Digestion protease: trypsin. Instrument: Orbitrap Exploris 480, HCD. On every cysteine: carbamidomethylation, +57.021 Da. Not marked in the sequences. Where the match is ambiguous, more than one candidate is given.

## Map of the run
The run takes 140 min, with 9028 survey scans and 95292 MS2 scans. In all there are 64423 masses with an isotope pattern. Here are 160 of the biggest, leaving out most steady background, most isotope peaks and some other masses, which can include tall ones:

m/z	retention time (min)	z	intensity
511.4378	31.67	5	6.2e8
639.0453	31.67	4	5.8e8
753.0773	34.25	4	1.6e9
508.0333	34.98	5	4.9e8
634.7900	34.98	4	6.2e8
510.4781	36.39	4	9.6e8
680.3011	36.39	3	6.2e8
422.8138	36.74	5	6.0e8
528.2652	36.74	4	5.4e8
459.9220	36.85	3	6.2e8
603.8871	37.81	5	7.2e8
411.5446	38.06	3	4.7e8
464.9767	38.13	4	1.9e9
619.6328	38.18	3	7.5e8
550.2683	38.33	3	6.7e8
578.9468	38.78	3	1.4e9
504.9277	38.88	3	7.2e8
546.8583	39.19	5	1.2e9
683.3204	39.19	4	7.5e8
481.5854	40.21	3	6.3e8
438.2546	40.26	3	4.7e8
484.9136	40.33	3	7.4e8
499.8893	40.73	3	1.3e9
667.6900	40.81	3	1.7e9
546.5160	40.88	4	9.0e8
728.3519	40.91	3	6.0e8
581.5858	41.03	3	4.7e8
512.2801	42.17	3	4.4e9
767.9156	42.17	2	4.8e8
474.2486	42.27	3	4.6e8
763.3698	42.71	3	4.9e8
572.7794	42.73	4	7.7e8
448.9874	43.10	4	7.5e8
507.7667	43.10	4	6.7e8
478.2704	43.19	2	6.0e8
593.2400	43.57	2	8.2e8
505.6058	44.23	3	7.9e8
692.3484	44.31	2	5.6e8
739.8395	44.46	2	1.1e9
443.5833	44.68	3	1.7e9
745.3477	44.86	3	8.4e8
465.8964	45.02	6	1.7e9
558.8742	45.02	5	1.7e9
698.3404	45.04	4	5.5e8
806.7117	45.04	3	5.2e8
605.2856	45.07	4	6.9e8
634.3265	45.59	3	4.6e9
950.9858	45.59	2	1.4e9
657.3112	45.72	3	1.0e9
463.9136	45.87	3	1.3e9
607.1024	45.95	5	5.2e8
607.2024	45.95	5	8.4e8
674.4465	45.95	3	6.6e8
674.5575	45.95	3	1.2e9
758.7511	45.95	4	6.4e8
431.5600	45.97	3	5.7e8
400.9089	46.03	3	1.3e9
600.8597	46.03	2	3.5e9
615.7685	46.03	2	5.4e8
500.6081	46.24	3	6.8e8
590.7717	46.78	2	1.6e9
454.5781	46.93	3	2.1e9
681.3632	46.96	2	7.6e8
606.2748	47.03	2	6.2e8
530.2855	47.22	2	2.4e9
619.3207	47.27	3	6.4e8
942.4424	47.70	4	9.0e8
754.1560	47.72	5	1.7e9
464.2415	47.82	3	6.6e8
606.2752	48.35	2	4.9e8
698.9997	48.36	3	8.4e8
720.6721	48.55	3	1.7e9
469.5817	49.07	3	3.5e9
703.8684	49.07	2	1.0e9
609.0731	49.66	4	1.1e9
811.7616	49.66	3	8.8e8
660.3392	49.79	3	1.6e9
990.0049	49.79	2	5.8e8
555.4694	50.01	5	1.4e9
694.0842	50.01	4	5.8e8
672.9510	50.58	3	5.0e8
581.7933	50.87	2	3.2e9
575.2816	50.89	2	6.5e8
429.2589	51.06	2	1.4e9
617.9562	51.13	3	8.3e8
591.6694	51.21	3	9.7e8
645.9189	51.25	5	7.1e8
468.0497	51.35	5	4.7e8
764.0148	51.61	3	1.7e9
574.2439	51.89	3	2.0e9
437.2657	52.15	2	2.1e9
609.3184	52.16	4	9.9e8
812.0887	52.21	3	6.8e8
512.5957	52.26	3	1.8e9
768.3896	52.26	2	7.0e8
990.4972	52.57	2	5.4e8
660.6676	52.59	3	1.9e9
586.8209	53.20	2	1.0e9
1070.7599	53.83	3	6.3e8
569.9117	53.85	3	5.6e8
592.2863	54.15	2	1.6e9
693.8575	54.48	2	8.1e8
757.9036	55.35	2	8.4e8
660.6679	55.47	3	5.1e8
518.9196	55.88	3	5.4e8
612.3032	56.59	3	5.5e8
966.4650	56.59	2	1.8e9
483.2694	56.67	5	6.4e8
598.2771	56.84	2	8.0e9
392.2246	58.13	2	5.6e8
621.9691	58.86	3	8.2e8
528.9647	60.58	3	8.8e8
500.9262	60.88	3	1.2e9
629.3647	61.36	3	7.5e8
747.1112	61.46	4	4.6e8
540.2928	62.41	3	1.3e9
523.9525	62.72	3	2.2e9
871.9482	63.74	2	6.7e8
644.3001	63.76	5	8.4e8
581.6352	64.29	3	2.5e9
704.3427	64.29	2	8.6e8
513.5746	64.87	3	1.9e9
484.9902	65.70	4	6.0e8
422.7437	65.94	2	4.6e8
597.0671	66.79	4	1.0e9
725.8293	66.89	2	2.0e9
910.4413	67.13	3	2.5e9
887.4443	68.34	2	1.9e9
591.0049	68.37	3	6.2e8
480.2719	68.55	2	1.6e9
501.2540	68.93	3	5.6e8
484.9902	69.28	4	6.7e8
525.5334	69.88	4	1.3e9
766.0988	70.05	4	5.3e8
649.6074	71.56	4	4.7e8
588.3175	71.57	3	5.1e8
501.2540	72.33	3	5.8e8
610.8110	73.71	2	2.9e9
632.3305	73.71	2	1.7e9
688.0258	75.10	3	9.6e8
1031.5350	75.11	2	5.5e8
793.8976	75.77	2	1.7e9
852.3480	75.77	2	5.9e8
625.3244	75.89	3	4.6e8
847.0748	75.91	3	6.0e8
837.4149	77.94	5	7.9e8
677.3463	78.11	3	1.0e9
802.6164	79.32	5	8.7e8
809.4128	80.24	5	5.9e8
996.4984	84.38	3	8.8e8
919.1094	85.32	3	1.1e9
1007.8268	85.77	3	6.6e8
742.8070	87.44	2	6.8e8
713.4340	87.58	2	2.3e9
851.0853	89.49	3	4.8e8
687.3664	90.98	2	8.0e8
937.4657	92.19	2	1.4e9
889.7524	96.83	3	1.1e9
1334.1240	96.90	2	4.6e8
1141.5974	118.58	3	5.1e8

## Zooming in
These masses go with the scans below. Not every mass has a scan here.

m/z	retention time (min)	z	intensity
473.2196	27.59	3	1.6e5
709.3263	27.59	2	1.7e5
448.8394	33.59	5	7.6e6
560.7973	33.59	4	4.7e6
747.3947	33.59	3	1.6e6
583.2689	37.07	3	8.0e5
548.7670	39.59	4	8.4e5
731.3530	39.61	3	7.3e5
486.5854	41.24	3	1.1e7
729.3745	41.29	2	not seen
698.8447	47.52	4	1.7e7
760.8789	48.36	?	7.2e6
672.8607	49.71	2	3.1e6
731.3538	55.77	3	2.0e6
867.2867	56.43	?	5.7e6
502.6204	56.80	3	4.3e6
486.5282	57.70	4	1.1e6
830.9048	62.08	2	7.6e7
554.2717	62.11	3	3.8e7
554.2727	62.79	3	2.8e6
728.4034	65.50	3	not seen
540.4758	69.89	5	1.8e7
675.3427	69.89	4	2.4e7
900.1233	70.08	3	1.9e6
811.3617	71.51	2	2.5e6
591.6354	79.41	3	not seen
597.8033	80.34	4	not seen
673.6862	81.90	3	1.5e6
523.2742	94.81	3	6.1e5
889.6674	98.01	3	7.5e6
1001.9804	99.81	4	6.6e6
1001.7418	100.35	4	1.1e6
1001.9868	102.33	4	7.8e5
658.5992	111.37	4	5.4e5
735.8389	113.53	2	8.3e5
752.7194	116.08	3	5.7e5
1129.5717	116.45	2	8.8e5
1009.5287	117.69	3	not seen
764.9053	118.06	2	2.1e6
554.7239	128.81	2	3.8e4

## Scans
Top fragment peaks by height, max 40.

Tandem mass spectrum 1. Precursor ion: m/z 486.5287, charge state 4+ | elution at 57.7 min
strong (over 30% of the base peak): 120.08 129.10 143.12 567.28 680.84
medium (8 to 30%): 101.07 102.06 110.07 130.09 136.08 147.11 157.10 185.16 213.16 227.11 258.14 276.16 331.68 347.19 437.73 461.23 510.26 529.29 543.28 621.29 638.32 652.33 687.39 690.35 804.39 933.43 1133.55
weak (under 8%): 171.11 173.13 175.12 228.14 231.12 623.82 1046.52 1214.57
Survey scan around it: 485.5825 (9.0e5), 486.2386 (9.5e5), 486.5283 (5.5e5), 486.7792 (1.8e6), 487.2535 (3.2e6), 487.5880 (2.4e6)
Putative peptide: IVQFQSKPNTILLPHHA
Estimated confidence: 0.80
Not ruled out: none
Identified fragments: 227.11: y2 +HA, 461.23: y4 +PH, 231.12: y4^2+, 687.39: y6 +LL, 213.16: b2 +IV, 185.16: a2, 101.07: imm(Q), 110.07: imm(H), 120.08: imm(F)

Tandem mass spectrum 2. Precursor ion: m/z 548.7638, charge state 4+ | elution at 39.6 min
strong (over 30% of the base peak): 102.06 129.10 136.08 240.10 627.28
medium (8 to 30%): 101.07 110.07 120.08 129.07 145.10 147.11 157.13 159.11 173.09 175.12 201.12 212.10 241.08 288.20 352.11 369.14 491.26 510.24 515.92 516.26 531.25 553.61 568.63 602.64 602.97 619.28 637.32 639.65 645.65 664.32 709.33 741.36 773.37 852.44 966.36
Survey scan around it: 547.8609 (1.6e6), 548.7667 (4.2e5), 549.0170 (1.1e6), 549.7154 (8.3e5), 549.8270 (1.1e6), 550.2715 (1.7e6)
Putative peptide: EQEFLKYQQEQGGHQSQK
Estimated confidence: 0.90
Not ruled out: none
Identified fragments: 147.11: y1 +K, 741.36: y7, 709.33: y12^2+, 773.37: y13^2+ +K, 515.92: y13^3+, 553.61: y14^3+ +L, 602.64: y15^3+ +F, 645.65: y16^3+ +E, 129.10: y1-18, 173.09: y3-17^2+, 619.28: y11-17^2+, 240.10: b2-18, 241.08: b2-17, 369.14: b3-18, 102.06: a1, 101.07: imm(Q), 110.07: imm(H), 120.08: imm(F), 136.08: imm(Y)

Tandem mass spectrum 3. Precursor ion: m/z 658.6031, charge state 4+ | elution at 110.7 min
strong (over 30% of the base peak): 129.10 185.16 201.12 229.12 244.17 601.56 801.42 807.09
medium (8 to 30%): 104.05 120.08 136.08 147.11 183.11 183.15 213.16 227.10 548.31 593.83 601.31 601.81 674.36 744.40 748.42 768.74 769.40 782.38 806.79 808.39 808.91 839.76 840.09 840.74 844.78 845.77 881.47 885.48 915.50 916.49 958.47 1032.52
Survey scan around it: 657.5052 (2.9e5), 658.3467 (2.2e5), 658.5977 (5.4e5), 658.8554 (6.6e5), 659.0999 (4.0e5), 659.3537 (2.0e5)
Putative peptide: VIN[Deamidated]DRFGIVEGLMTTVHSITATQK
Estimated confidence: 0.80
Not ruled out: VINDRFGIVEGLMTTVHSITATQK isolated at M+1, 0.05
The extra dalton could be deamidation or an isotope peak.
Identified fragments for the first candidate: 147.11: y1 +K, 548.31: y5, 748.42: y7 +SI, 885.48: y8 +H, 593.83: y11^2+ +TTV, 744.40: y14^2+ +GLM, 808.91: y15^2+ +E, 768.74: y21^3+, 807.09: y22^3+ +N[Deamidated], 844.78: y23^3+ +I, 213.16: b2 +VI, 916.49: b8, 601.31: b11^2+ +VEG, 129.10: y1-18, 185.16: a2, 183.11: int(TV-18), 201.12: int(TV), 229.12: int(IN[Deamidated]), 104.05: imm(M), 120.08: imm(F), 601.81: b11^2+ 13C

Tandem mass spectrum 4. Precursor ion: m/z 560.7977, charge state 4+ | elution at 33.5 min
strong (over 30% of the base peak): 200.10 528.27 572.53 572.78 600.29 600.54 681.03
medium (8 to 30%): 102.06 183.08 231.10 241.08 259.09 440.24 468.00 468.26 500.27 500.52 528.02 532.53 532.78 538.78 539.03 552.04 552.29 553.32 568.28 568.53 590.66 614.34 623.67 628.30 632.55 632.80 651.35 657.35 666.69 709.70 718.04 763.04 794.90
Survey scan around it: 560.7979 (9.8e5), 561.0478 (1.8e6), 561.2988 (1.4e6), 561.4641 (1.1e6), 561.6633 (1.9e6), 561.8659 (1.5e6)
Putative peptide: AQAEASKRPPGHGATEVLHQR
Estimated confidence: 0.90
Not ruled out: none
Identified fragments: 440.24: y3 +HQR, 553.32: y4 +L, 651.35: y12^2+, 590.66: y16^3+, 614.34: y17^3+ +A, 657.35: y18^3+ +E, 681.03: y19^3+ +A, 200.10: b2 +AQ, 794.90: b16^2+, 468.26: y8-18^2+, 183.08: b2-17, 538.78: b11-17^2+, 102.06: imm(E)

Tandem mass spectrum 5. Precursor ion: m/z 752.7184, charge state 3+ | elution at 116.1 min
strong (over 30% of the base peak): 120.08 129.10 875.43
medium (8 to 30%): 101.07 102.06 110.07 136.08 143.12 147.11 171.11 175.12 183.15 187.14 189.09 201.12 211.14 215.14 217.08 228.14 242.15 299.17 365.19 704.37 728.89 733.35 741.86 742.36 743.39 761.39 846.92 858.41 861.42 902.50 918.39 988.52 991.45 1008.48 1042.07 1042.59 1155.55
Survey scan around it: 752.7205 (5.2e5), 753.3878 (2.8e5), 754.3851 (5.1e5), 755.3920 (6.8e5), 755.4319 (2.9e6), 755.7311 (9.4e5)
Putative peptide: AVANETGAFFFLINGPEIMSK
Estimated confidence: 0.99
Not ruled out: none
Identified fragments: 147.11: y1 +K, 365.19: y3 +MS, 704.37: y6 +PEI, 761.39: y7 +G, 875.43: y8 +N, 988.52: y9 +I, 171.11: b2 +AV, 242.15: b3 +A, 861.42: b9, 1008.48: b10 +F, 1155.55: b11 +F, 129.10: y1-18, 743.39: y7-18, 858.41: y8-17, 991.45: b10-17, 143.12: a2, 228.14: int(IN), 102.06: imm(E), 120.08: imm(F)

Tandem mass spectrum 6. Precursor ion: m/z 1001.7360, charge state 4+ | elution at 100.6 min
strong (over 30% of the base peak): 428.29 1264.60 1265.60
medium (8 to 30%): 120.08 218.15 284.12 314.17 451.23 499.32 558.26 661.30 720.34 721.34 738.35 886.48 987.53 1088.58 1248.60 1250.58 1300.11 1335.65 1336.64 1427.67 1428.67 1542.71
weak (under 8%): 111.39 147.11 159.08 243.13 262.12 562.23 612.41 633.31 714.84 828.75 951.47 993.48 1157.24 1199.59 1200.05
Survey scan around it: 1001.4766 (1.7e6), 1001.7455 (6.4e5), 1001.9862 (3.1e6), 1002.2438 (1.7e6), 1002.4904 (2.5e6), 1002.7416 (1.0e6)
Putative peptide: DAPMFVVGVNEHEYKPELDIISNASCTTNCLAPLAK
Estimated confidence: 0.90
Not ruled out: none
Identified fragments: 147.11: y1 +K, 218.15: y2 +A, 428.29: y4 +PL, 499.32: y5 +A, 612.41: y6 +L, 886.48: y8 +NC, 987.53: y9 +T, 1088.58: y10 +T, 1248.60: y11 +C, 1335.65: y12 +S, 284.12: b3 +DAP, 562.23: b5 +MF, 661.30: b6 +V, 828.75: b22^3+, 159.08: a2, 633.31: a6, 120.08: imm(F)
Probably co-isolated: ELAFNYPSEMVNGVFER (2+, m/z 1001.48): 243.13: b2, 314.17: b3, 451.23: y3, 738.35: b6, 951.47: y8, 1264.60: y11, 1427.67: y12

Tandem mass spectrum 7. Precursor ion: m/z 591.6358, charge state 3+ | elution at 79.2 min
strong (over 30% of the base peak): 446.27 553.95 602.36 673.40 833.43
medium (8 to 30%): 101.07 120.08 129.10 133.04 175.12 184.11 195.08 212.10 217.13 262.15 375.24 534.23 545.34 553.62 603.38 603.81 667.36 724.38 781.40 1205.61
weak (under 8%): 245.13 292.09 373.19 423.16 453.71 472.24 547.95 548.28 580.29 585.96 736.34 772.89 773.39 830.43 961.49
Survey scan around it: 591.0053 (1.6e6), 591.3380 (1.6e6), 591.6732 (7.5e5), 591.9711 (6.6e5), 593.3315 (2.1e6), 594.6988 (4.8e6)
Putative peptide: NPNNKPFQCAGVALSR
Estimated confidence: 0.99
Not ruled out: none
Identified fragments: 175.12: y1 +R, 262.15: y2 +S, 375.24: y3 +L, 446.27: y4 +A, 545.34: y5 +V, 602.36: y6 +G, 673.40: y7 +A, 833.43: y8 +C, 961.49: y9 +Q, 1205.61: y11 +PF, 667.36: y12^2+ +K, 724.38: y13^2+ +N, 781.40: y14^2+ +N, 553.62: y15^3+ +P, 212.10: b2 +NP, 245.13: y2-17, 472.24: y9-18^2+, 772.89: y14-17^2+, 195.08: b2-17, 423.16: b4-17, 184.11: a2, 585.96: p-17^3+, 373.19: int(PFQ), 101.07: imm(Q), 120.08: imm(F), 133.04: imm(C(cam)), 553.95: y15^3+ 13C, 773.39: y14-17^2+ 13C

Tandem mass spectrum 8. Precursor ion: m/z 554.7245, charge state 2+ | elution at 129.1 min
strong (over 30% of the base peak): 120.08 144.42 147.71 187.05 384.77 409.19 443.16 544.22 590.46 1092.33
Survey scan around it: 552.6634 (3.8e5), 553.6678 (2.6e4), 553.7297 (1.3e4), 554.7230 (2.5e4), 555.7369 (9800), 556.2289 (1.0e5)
Putative peptide: no reliable match

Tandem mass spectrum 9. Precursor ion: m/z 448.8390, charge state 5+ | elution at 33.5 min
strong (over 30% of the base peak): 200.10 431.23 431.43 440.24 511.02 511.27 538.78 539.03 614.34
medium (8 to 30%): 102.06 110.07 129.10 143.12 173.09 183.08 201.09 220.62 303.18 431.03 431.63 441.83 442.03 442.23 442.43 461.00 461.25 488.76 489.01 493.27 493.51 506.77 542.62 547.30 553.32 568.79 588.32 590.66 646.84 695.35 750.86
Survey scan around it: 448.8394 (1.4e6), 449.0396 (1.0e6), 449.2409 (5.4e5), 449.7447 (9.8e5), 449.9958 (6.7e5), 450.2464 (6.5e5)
The same neutral mass as scan 4, at another charge and at about the same time. The peaks in common include scan 4's b2, y3, y4, y16^3+ and y17^3+.
Putative peptide: AQAEASKRPPGHGATEVLHQR
Estimated confidence: 0.90
Not ruled out: none
Identified fragments: 303.18: y2 +QR, 440.24: y3 +H, 220.62: y3^2+, 553.32: y4 +L, 590.66: y16^3+, 614.34: y17^3+ +A, 200.10: b2 +AQ, 183.08: b2-17, 461.25: b9-18^2+, 538.78: b11-17^2+, 102.06: imm(E), 110.07: imm(H)

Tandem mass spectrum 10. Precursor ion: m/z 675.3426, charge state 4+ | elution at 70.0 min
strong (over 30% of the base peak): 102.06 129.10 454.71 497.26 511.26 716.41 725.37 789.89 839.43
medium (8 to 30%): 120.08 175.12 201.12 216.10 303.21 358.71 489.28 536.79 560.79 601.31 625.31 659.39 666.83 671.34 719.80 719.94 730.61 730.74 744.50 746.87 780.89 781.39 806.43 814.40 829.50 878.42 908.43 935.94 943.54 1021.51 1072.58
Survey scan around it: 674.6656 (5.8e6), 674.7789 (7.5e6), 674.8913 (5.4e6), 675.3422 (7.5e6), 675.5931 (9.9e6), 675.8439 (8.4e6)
Putative peptide: TNKPHESNIVETFEENLGGIGEKR
Estimated confidence: 0.99
Not ruled out: none
Identified fragments: 175.12: y1 +R, 303.21: y2 +K, 489.28: y4 +GE, 659.39: y6 +GI, 716.41: y7 +G, 358.71: y7^2+, 829.50: y8 +L, 943.54: y9 +N, 1072.58: y10 +E, 536.79: y10^2+, 601.31: y11^2+ +E, 725.37: y13^2+ +TF, 789.89: y14^2+ +E, 839.43: y15^2+ +V, 216.10: b2 +TN, 908.43: b8, 454.71: b8^2+, 1021.51: b9 +I, 511.26: b9^2+, 560.79: b10^2+ +V, 625.31: b11^2+ +E, 878.42: b15^2+, 780.89: y14-18^2+, 666.83: b12-18^2+, 102.06: imm(E), 120.08: imm(F), 781.39: y14-18^2+ 13C

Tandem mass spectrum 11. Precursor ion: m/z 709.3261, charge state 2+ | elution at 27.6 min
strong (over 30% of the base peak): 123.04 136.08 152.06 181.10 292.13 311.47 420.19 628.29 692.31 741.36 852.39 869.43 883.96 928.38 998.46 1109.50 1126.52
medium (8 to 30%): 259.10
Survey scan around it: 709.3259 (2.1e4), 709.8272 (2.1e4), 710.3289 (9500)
Putative peptide: YQQEQGGHQSQK
Estimated confidence: 0.90
Not ruled out: none
Identified fragments: 741.36: y7, 869.43: y8 +Q, 998.46: y9 +E, 1126.52: y10 +Q, 292.13: b2 +YQ, 420.19: b3 +Q, 928.38: b8, 852.39: y8-17, 1109.50: y10-17, 136.08: imm(Y)

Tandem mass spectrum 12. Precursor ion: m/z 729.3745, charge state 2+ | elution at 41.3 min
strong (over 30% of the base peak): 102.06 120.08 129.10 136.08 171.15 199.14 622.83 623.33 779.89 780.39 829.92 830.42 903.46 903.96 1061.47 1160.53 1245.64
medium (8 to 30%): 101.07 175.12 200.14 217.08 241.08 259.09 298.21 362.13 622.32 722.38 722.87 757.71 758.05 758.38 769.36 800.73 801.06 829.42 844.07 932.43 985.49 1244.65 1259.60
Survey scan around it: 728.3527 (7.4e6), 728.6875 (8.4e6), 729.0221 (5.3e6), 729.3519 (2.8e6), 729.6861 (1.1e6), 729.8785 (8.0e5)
Putative peptide: VVVVEYDQGGHQK
Estimated confidence: 0.90
Not ruled out: none
Identified fragments: 769.36: y7, 932.43: y8 +Y, 1061.47: y9 +E, 1160.53: y10 +V, 1259.60: y11 +V, 199.14: b2 +VV, 298.21: b3 +V, 129.10: y1-18, 171.15: a2, 101.07: imm(Q), 102.06: imm(E), 136.08: imm(Y)

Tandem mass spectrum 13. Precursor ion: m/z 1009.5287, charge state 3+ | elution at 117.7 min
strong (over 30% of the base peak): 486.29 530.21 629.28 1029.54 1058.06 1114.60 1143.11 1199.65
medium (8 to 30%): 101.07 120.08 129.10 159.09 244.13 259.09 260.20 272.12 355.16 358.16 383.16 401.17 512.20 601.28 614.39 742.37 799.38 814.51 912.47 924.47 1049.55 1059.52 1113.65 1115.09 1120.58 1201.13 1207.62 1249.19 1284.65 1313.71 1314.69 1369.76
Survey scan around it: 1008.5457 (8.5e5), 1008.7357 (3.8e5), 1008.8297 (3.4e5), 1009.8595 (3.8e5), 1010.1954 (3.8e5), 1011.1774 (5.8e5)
Putative peptide: N[Deamidated]GVEEVLGLGPLSDFEQQGLESLKPELK
Estimated confidence: 0.98
Not ruled out: none
Identified fragments: 260.20: y2 +LK, 486.29: y4 +PE, 614.39: y5 +K, 814.51: y7 +SL, 1113.65: y10 +GLE, 1369.76: y12 +QQ, 924.47: y16^2+, 1029.54: y18^2+ +PL, 1058.06: y19^2+ +G, 1114.60: y20^2+ +L, 1143.11: y21^2+ +G, 1199.65: y22^2+ +L, 1249.19: y23^2+ +V, 1313.71: y24^2+ +E, 272.12: b3 +N[Deamidated]GV, 401.17: b4 +E, 530.21: b5 +E, 629.28: b6 +V, 742.37: b7 +L, 799.38: b8 +G, 912.47: b9 +L, 129.10: y1-18, 1049.55: y19-17^2+, 383.16: b4-18, 512.20: b5-18, 244.13: a3, 601.28: a6, 259.09: int(EE), 358.16: int(VEE), 101.07: imm(Q), 120.08: imm(F)

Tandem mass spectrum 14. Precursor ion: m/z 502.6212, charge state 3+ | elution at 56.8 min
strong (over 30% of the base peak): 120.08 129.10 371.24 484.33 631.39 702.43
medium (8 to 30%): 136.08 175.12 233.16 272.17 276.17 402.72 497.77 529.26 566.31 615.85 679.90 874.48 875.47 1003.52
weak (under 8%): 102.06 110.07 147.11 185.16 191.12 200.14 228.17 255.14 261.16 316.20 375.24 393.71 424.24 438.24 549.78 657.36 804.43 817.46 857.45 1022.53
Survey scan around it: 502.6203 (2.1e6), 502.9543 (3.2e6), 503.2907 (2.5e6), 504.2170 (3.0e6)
Putative peptide: FKVKEGDAFLVPR
Estimated confidence: 0.99
Not ruled out: none
Identified fragments: 175.12: y1 +R, 272.17: y2 +P, 371.24: y3 +V, 484.33: y4 +L, 631.39: y5 +F, 316.20: y5^2+, 702.43: y6 +A, 817.46: y7 +D, 874.48: y8 +G, 1003.52: y9 +E, 566.31: y10^2+ +K, 615.85: y11^2+ +V, 679.90: y12^2+ +K, 276.17: b2 +FK, 375.24: b3 +V, 804.43: b7, 402.72: b7^2+, 875.47: b8 +A, 438.24: b8^2+, 1022.53: b9 +F, 255.14: y2-17, 393.71: b7-18^2+, 857.45: b8-18, 657.36: b12-18^2+, 228.17: int(KV), 233.16: int(FL-28), 261.16: int(FL), 102.06: imm(E), 120.08: imm(F)

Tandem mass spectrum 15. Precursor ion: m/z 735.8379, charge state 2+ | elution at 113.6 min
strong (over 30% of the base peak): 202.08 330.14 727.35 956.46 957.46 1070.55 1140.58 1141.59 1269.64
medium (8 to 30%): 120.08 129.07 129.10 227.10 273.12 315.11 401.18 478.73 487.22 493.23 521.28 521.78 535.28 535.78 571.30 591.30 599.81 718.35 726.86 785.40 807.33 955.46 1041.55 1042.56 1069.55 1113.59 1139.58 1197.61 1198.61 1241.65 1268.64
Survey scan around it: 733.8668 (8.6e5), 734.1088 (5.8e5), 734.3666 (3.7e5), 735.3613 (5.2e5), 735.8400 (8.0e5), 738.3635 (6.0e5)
Putative peptide: GAIGFAFPGCPETF
Estimated confidence: 0.60
Not ruled out: none
Identified fragments: 493.23: y4, 807.33: y7 +PGC, 129.07: b2 +GA, 120.08: imm(F)

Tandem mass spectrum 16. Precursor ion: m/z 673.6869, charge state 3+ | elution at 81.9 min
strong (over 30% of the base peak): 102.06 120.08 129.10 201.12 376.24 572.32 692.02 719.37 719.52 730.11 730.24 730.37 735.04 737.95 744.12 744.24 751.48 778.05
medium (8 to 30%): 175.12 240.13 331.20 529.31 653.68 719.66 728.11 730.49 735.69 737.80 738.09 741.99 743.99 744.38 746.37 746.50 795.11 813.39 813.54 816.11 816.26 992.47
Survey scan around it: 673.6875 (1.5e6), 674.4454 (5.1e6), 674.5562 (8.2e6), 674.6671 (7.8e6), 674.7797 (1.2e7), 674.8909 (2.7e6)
Putative peptide: KANFLSSEDFEPPLIPSK
Estimated confidence: 0.60
Not ruled out: none
Identified fragments: 331.20: y3 +PSK, 751.48: y7, 376.24: y7^2+, 992.47: b9, 129.10: y1-18, 102.06: imm(E), 120.08: imm(F)

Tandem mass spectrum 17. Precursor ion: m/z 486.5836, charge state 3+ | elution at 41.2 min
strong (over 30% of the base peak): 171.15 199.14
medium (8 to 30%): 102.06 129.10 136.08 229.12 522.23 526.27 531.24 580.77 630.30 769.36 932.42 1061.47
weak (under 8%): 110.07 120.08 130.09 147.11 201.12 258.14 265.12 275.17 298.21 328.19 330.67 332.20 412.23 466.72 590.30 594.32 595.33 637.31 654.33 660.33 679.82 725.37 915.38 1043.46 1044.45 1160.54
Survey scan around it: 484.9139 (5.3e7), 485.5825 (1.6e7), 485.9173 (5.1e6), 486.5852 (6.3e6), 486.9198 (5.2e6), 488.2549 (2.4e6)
Same neutral mass as scan 12, at another charge and at about the same time. The peaks in common include that scan's b2, b3, y7, y8, y9 and y10.
Putative peptide: VVVVEYDQGGHQK
Estimated confidence: 0.99
Not ruled out: none
Identified fragments: 147.11: y1 +K, 275.17: y2 +Q, 412.23: y3 +H, 526.27: y5 +GG, 654.33: y6 +Q, 769.36: y7 +D, 932.42: y8 +Y, 466.72: y8^2+, 1061.47: y9 +E, 531.24: y9^2+, 1160.54: y10 +V, 580.77: y10^2+, 630.30: y11^2+ +V, 199.14: b2 +VV, 298.21: b3 +V, 129.10: y1-18, 130.09: y1-17, 258.14: y2-17, 637.31: y6-17, 1043.46: y9-18, 1044.45: y9-17, 522.23: y9-18^2+, 171.15: a2, 201.12: int(VE-28), 229.12: int(VE), 328.19: int(VVE), 102.06: imm(E), 110.07: imm(H), 136.08: imm(Y)

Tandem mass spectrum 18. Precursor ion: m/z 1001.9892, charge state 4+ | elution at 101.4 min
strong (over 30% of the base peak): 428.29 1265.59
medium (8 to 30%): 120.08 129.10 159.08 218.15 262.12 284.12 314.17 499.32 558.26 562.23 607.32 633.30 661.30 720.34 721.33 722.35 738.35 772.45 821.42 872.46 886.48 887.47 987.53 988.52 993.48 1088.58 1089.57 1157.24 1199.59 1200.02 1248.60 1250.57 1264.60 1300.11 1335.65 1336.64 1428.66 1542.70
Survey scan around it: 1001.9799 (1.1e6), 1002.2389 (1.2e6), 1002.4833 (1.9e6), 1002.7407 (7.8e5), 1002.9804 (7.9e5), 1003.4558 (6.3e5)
Putative peptide: DAPMFVVGVNEHEYKPELDIISNASCTTNCLAPLAK isolated at M+1
Estimated confidence: 0.35
Not ruled out: DAPMFVVGVN[Deamidated]EHEYKPELDIISNASCTTNCLAPLAK, 0.35; DAPMFVVGVNEHEYKPELDIISN[Deamidated]ASCTTNCLAPLAK, 0.05
Identified fragments for the first candidate: 218.15: y2 +AK, 428.29: y4 +PL, 499.32: y5 +A, 772.45: y7 +CL, 886.48: y8 +N, 987.53: y9 +T, 1088.58: y10 +T, 1248.60: y11 +C, 1335.65: y12 +S, 284.12: b3 +DAP, 562.23: b5 +MF, 661.30: b6 +V, 129.10: y1-18, 159.08: a2, 120.08: imm(F)

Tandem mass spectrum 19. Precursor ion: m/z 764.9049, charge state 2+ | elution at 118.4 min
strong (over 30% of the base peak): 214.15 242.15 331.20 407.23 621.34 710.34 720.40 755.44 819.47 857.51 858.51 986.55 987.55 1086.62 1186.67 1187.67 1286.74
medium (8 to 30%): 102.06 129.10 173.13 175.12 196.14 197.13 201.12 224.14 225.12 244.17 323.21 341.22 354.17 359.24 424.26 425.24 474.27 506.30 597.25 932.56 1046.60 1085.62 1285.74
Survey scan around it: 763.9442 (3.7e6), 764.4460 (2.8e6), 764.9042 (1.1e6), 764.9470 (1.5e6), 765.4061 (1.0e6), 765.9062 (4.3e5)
Putative peptide: [Gln->pyro-Glu]-QLEENLVVFDLAR
Estimated confidence: 0.99
Not ruled out: none
Identified fragments: 175.12: y1 +R, 359.24: y3 +LA, 474.27: y4 +D, 621.34: y5 +F, 720.40: y6 +V, 819.47: y7 +V, 932.56: y8 +L, 1046.60: y9 +N, 225.12: b2 +[Gln->pyro-Glu]-QL, 354.17: b3 +E, 597.25: b5 +EN, 710.34: b6 +L, 197.13: a2, 102.06: imm(E)
Probably co-isolated: QIVTVEGGLSVISPK (2+, m/z 763.94): 242.15: b2, 244.17: y2, 331.20: y3, 341.22: b3, 857.51: y9, 986.55: y10, 1085.62: y11, 1186.67: y12, 1285.74: y13

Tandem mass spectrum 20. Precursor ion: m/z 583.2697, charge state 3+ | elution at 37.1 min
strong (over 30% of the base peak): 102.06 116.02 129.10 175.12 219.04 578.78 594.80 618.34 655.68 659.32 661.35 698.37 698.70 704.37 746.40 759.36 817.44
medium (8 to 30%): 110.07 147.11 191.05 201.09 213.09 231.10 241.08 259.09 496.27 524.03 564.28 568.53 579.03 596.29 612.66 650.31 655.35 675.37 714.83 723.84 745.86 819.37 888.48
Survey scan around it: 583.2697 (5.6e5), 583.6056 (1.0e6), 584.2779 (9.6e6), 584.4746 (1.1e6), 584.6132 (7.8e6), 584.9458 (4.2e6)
Putative peptide: ETAEEGGDAAAAAEEAKK
Estimated confidence: 0.99
Not ruled out: none
Identified fragments: 147.11: y1 +K, 675.37: y6, 746.40: y7 +A, 817.44: y8 +A, 888.48: y9 +A, 594.80: y13^2+, 659.32: y14^2+ +E, 723.84: y15^2+ +E, 759.36: y16^2+ +A, 231.10: b2 +ET, 129.10: y1-18, 650.31: y14-18^2+, 714.83: y15-18^2+, 213.09: b2-18, 102.06: a1

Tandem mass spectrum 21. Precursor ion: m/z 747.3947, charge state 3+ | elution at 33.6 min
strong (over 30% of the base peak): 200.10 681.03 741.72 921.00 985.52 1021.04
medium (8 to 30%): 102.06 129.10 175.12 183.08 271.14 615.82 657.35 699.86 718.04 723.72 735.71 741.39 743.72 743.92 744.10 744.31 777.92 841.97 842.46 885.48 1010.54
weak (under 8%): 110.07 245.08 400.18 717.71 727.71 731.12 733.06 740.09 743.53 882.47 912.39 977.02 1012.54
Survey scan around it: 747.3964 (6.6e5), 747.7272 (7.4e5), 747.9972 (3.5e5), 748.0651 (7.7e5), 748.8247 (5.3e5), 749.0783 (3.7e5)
The same neutral mass as scan 4, at another charge and at about the same time. Recurring here: that scan's b2, y18^3+ and y19^3+.
Putative peptide: AQAEASKRPPGHGATEVLHQR
Estimated confidence: 0.99
Not ruled out: none
Identified fragments: 175.12: y1 +R, 882.47: y7, 1010.54: y9 +GA, 699.86: y13^2+, 777.92: y14^2+ +R, 841.97: y15^2+ +K, 885.48: y16^2+ +S, 921.00: y17^2+ +A, 985.52: y18^2+ +E, 657.35: y18^3+, 1021.04: y19^2+ +A, 681.03: y19^3+, 723.72: y20^3+ +Q, 200.10: b2 +AQ, 271.14: b3 +A, 400.18: b4 +E, 615.82: b12^2+, 183.08: b2-17, 741.39: p-18^3+, 741.72: p-17^3+, 102.06: imm(E), 110.07: imm(H)

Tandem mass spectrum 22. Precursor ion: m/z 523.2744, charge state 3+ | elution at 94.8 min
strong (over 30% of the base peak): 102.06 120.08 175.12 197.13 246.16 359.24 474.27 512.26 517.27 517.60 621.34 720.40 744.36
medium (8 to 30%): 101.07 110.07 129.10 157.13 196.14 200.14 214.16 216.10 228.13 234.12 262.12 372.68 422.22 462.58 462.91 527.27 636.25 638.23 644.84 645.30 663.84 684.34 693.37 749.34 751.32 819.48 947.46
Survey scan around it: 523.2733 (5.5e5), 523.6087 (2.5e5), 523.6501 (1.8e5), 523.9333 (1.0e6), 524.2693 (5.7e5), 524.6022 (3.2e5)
Compared with scan 19, the neutral mass is about 39.01 Da heavier. The peaks in common include scan 19's y1, y3, y4, y5, y6 and y7.
Putative peptide: QLEENLVVFDLAR, carrying a sodium ion in place of a proton (+21.982 Da) at an undetermined site
Estimated confidence: 0.90
Not ruled out: none
Identified fragments: 175.12: y1 +R, 246.16: y2 +A, 359.24: y3 +L, 474.27: y4 +D, 621.34: y5 +F, 720.40: y6 +V, 819.48: y7 +V, 663.84: y11^2+, 101.07: a1, 214.16: a2, 517.27: p-18^3+, 517.60: p-17^3+, 200.14: int(NL-28), 228.13: int(NL), 102.06: imm(E), 120.08: imm(F)

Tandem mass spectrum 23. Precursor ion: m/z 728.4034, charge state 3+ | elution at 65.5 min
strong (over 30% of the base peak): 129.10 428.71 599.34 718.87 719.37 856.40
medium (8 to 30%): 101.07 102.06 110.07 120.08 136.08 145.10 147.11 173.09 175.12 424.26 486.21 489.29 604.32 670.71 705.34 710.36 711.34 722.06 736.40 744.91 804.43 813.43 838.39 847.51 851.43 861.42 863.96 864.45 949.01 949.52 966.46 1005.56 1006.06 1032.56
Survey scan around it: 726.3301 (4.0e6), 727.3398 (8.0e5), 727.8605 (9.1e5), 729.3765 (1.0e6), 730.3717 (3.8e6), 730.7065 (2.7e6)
Putative peptide: ATLGLTHPSNIETPKISFGAK isolated at M+1
Estimated confidence: 0.90
Not ruled out: none
Identified fragments: 147.11: y1 +K, 847.51: y8, 424.26: y8^2+, 744.91: y14^2+, 813.43: y15^2+ +H, 863.96: y16^2+ +T, 949.01: y18^2+ +GL, 1005.56: y19^2+ +L, 670.71: y19^3+, 173.09: b2 +AT, 129.10: y1-18, 736.40: y14-17^2+, 804.43: y15-18^2+, 145.10: a2, 722.06: p-18^3+, 102.06: imm(E), 110.07: imm(H), 120.08: imm(F), 864.45: y16^2+ 13C, 949.52: y18^2+ 13C, 1006.06: y19^2+ 13C

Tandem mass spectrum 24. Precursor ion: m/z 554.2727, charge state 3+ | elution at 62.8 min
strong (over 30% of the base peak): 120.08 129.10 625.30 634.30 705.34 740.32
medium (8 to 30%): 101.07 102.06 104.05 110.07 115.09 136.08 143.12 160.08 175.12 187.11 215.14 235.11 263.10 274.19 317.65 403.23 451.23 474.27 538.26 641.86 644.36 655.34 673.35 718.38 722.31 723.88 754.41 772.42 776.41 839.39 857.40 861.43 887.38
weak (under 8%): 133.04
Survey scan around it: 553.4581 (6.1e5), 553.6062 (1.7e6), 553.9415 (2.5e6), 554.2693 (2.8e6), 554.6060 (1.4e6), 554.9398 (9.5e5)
Putative peptide: AATLQDAEGVACAEVR
Estimated confidence: 0.99
Not ruled out: none
Identified fragments: 175.12: y1 +R, 274.19: y2 +V, 403.23: y3 +E, 474.27: y4 +A, 634.30: y5 +C, 317.65: y5^2+, 705.34: y6 +A, 861.43: y8 +GV, 857.40: b9, 839.39: b9-18, 115.09: a2, 101.07: imm(Q), 102.06: imm(E), 133.04: imm(C(cam))
Probably co-isolated: GKLTDGTVFDSSFER (3+, m/z 553.61): 451.23: y3, 538.26: y4, 625.30: y5, 673.35: b7, 740.32: y6, 772.42: b8

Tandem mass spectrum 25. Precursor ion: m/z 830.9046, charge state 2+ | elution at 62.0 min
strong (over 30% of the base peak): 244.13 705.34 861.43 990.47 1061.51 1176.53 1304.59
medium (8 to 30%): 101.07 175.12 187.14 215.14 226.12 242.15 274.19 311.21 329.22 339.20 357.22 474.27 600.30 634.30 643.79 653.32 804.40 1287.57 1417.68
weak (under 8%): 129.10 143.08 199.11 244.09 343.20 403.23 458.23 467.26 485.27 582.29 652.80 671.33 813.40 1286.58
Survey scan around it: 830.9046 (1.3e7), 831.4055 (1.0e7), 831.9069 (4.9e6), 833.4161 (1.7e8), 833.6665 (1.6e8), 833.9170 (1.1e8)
Same neutral mass as scan 24, in a different charge state. Recurring here: that scan's y1, y2, y3, y4, y5, y6 and y8.
Putative peptide: AATLQDAEGVACAEVR
Estimated confidence: 0.99
Not ruled out: none
Identified fragments: 175.12: y1 +R, 274.19: y2 +V, 403.23: y3 +E, 474.27: y4 +A, 634.30: y5 +C, 705.34: y6 +A, 804.40: y7 +V, 861.43: y8 +G, 990.47: y9 +E, 1061.51: y10 +A, 1176.53: y11 +D, 1304.59: y12 +Q, 652.80: y12^2+, 1417.68: y13 +L, 143.08: b2 +AA, 244.13: b3 +T, 485.27: b5 +LQ, 600.30: b6 +D, 671.33: b7 +A, 1286.58: y12-18, 1287.57: y12-17, 643.79: y12-18^2+, 226.12: b3-18, 339.20: b4-18, 467.26: b5-18, 582.29: b6-18, 187.14: int(TL-28), 215.14: int(TL), 242.15: int(LQ), 244.09: int(QD), 343.20: int(TLQ), 458.23: int(TLQD), 101.07: imm(Q)

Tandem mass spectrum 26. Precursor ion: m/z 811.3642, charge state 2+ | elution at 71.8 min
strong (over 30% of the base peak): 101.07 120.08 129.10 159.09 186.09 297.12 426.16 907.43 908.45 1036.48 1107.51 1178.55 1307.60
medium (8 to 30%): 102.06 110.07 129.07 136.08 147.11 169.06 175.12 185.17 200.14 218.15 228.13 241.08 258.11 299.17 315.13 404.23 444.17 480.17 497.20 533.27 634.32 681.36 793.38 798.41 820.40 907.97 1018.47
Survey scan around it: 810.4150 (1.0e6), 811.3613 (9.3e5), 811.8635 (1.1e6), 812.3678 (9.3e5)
Putative peptide: EGQEAAESWTEWAK
Estimated confidence: 0.99
Not ruled out: none
Identified fragments: 147.11: y1 +K, 218.15: y2 +A, 404.23: y3 +W, 533.27: y4 +E, 634.32: y5 +T, 820.40: y6 +W, 907.43: y7 +S, 1036.48: y8 +E, 1107.51: y9 +A, 1178.55: y10 +A, 1307.60: y11 +E, 315.13: b3 +EGQ, 444.17: b4 +E, 129.10: y1-18, 200.14: y2-18, 1018.47: y8-18, 169.06: b2-18, 297.12: b3-18, 426.16: b4-18, 497.20: b5-18, 102.06: a1, 186.09: int(GQ), 258.11: int(QE), 101.07: imm(Q), 159.09: imm(W)

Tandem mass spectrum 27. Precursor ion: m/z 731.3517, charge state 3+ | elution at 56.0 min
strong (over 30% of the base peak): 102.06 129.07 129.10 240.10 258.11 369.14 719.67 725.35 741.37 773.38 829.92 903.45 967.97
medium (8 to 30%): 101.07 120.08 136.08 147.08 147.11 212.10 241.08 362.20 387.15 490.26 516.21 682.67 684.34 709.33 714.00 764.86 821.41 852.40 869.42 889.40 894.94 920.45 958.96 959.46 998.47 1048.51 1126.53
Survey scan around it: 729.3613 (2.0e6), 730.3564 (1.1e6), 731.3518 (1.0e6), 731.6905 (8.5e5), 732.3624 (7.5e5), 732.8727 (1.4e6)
The same neutral mass as scan 2, at another charge, but 16 min later. Recurring here: scan 2's y1, y7, y12^2+ and y13^2+.
Putative peptide: EQEFLKYQQEQGGHQSQK
Estimated confidence: 0.99
Not ruled out: none
Identified fragments: 147.11: y1 +K, 362.20: y3 +SQ, 490.26: y4 +Q, 684.34: y6 +GH, 741.37: y7 +G, 869.42: y8 +Q, 998.47: y9 +E, 1126.53: y10 +Q, 709.33: y12^2+ +YQ, 773.38: y13^2+ +K, 829.92: y14^2+ +L, 903.45: y15^2+ +F, 967.97: y16^2+ +E, 258.11: b2 +EQ, 387.15: b3 +E, 129.10: y1-18, 852.40: y8-17, 764.86: y13-17^2+, 821.41: y14-17^2+, 894.94: y15-17^2+, 958.96: y16-18^2+, 959.46: y16-17^2+, 240.10: b2-18, 369.14: b3-18, 516.21: b4-18, 920.45: b7-18, 1048.51: b8-18, 102.06: a1, 725.35: p-18^3+, 101.07: imm(Q), 120.08: imm(F), 136.08: imm(Y)

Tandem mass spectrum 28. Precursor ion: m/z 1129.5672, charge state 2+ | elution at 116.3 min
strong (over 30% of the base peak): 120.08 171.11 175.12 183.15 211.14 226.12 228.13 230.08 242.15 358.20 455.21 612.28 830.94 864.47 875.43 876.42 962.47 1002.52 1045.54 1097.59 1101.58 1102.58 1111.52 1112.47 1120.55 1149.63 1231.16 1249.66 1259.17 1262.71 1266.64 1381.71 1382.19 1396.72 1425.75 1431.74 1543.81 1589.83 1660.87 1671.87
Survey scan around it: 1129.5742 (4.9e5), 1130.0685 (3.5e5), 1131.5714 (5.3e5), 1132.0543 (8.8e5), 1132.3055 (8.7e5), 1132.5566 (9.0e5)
Putative peptide: AVANETGAFFFLIN[Deamidated]GPEIMSK isolated at M+1
Estimated confidence: 0.80
Not ruled out: none
Identified fragments: 876.42: y8, 1102.58: y10 +LI, 1249.66: y11 +F, 1396.72: y12 +F, 1543.81: y13 +F, 1671.87: y15 +GA, 171.11: b2 +AV, 242.15: b3 +A, 1381.71: b13, 1120.55: p-17^2+, 120.08: imm(F)

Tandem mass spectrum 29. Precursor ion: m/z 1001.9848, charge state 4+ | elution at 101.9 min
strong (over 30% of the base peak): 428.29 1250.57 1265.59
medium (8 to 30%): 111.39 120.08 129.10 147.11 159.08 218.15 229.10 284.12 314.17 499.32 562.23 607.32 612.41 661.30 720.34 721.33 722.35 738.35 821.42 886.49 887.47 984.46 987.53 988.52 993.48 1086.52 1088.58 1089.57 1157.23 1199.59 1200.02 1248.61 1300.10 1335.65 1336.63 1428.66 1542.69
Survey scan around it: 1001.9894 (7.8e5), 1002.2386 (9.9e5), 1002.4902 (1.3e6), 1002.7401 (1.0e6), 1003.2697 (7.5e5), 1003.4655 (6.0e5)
Against scan 6, this peptide measures about 1.00 Da heavier. Shared peaks include that scan's y4, y5, y6, y8, y9, y10, y11 and y12.
Putative peptide: DAPMFVVGVN[Deamidated]EHEYKPELDIISNASCTTNCLAPLAK
Estimated confidence: 0.55
Not ruled out: DAPMFVVGVNEHEYKPELDIISN[Deamidated]ASCTTNCLAPLAK, 0.10; DAPMFVVGVNEHEYKPELDIISNASCTTNCLAPLAK isolated at M+1, 0.05
Identified fragments for the first candidate: 147.11: y1 +K, 218.15: y2 +A, 428.29: y4 +PL, 499.32: y5 +A, 612.41: y6 +L, 886.49: y8 +NC, 987.53: y9 +T, 1088.58: y10 +T, 1248.61: y11 +C, 1335.65: y12 +S, 284.12: b3 +DAP, 562.23: b5 +MF, 661.30: b6 +V, 1199.59: b21^2+, 129.10: y1-18, 159.08: a2, 229.10: int(PM), 120.08: imm(F)

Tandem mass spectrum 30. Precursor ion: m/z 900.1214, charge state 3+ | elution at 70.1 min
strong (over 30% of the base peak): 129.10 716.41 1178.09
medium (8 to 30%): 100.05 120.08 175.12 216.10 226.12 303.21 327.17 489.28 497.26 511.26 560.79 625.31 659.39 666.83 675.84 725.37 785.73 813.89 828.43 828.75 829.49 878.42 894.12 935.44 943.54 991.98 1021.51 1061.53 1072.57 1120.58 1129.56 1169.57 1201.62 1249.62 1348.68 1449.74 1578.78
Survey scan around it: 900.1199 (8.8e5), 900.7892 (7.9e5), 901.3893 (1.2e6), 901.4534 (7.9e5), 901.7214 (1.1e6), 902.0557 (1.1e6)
The same neutral mass as scan 10, at another charge and at about the same time. Recurring here: that scan's y2, y4, y6, y7, y8, y9, y10 and y13^2+.
Putative peptide: TNKPHESNIVETFEENLGGIGEKR
Estimated confidence: 0.99
Not ruled out: none
Identified fragments: 175.12: y1 +R, 303.21: y2 +K, 489.28: y4 +GE, 659.39: y6 +GI, 716.41: y7 +G, 829.49: y8 +L, 943.54: y9 +N, 1072.57: y10 +E, 1201.62: y11 +E, 1348.68: y12 +F, 1449.74: y13 +T, 725.37: y13^2+, 1578.78: y14 +E, 1129.56: y20^2+, 1178.09: y21^2+ +P, 785.73: y21^3+, 216.10: b2 +TN, 1021.51: b9, 511.26: b9^2+, 1120.58: b10 +V, 560.79: b10^2+, 1249.62: b11 +E, 625.31: b11^2+, 675.84: b12^2+ +T, 813.89: b14^2+ +FE, 878.42: b15^2+ +E, 935.44: b16^2+ +N, 991.98: b17^2+ +L, 1169.57: y21-17^2+, 327.17: b3-17, 666.83: b12-18^2+, 894.12: p-18^3+, 120.08: imm(F)

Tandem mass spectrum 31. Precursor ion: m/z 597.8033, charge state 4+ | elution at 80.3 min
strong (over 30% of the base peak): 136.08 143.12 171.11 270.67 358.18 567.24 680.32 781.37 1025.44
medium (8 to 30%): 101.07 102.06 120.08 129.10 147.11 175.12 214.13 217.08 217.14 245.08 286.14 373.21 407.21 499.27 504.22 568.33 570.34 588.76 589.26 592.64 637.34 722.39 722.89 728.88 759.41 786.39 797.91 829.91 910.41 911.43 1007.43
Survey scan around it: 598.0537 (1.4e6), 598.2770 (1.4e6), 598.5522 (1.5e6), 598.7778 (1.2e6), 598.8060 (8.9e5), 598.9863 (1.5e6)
Putative peptide: SRNPIYSNNFGKFFEITPEK
Estimated confidence: 0.90
Not ruled out: none
Identified fragments: 147.11: y1 +K, 373.21: y3 +PE, 728.88: y12^2+, 358.18: b3 +SRN, 129.10: y1-18, 102.06: imm(E), 120.08: imm(F), 136.08: imm(Y)

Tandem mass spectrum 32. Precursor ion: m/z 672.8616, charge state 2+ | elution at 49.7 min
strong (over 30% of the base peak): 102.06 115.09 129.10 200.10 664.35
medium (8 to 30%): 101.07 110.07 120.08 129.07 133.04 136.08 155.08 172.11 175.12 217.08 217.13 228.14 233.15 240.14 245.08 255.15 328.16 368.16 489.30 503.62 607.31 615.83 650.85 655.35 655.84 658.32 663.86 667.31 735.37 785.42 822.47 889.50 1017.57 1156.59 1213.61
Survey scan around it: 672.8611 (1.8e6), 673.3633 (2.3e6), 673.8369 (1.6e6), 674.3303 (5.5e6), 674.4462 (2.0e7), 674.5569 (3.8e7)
Putative peptide: GAAQGATEAVKQTL
Estimated confidence: 0.99
Not ruled out: none
Identified fragments: 233.15: y2 +TL, 489.30: y4 +KQ, 889.50: y8, 1017.57: y10 +GA, 129.07: b2 +GA, 200.10: b3 +A, 328.16: b4 +Q, 1213.61: b13, 607.31: b13^2+, 368.16: b5-17, 101.07: a2, 172.11: a3, 663.86: p-18^2+, 664.35: p-17^2+, 102.06: imm(E)

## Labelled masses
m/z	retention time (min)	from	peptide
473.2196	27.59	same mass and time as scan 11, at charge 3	YQQEQGGHQSQK
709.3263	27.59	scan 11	YQQEQGGHQSQK
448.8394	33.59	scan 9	AQAEASKRPPGHGATEVLHQR
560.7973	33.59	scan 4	AQAEASKRPPGHGATEVLHQR
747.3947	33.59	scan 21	AQAEASKRPPGHGATEVLHQR
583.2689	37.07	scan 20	ETAEEGGDAAAAAEEAKK
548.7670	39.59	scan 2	EQEFLKYQQEQGGHQSQK
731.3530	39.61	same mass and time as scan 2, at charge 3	EQEFLKYQQEQGGHQSQK
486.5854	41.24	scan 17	VVVVEYDQGGHQK
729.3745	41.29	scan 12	VVVVEYDQGGHQK
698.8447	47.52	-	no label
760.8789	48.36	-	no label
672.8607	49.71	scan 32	GAAQGATEAVKQTL
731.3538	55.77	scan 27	EQEFLKYQQEQGGHQSQK
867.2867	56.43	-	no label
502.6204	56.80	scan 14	FKVKEGDAFLVPR
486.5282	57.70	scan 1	IVQFQSKPNTILLPHHA (uncertain)
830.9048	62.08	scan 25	AATLQDAEGVACAEVR
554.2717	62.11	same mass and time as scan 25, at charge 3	AATLQDAEGVACAEVR
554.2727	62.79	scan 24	AATLQDAEGVACAEVR
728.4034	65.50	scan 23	ATLGLTHPSNIETPKISFGAK isolated at M+1
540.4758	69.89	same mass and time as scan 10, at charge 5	TNKPHESNIVETFEENLGGIGEKR
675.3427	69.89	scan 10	TNKPHESNIVETFEENLGGIGEKR
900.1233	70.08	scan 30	TNKPHESNIVETFEENLGGIGEKR
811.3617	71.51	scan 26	EGQEAAESWTEWAK
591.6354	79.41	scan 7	NPNNKPFQCAGVALSR
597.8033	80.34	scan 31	SRNPIYSNNFGKFFEITPEK
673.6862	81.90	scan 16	KANFLSSEDFEPPLIPSK (uncertain)
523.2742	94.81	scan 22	QLEENLVVFDLAR + a sodium ion in place of a proton (+21.982 Da) (site open)
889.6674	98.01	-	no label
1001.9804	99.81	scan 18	DAPMFVVGVNEHEYKPELDIISNASCTTNCLAPLAK isolated at M+1 (only a guess)
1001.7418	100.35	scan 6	DAPMFVVGVNEHEYKPELDIISNASCTTNCLAPLAK
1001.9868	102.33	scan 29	DAPMFVVGVN[Deamidated]EHEYKPELDIISNASCTTNCLAPLAK (uncertain)
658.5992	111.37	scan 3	VIN[Deamidated]DRFGIVEGLMTTVHSITATQK (uncertain)
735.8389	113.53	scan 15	GAIGFAFPGCPETF (uncertain)
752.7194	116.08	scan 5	AVANETGAFFFLINGPEIMSK
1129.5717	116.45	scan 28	AVANETGAFFFLIN[Deamidated]GPEIMSK isolated at M+1 (uncertain)
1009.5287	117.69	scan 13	N[Deamidated]GVEEVLGLGPLSDFEQQGLESLKPELK
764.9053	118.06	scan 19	[Gln->pyro-Glu]-QLEENLVVFDLAR
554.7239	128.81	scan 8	no label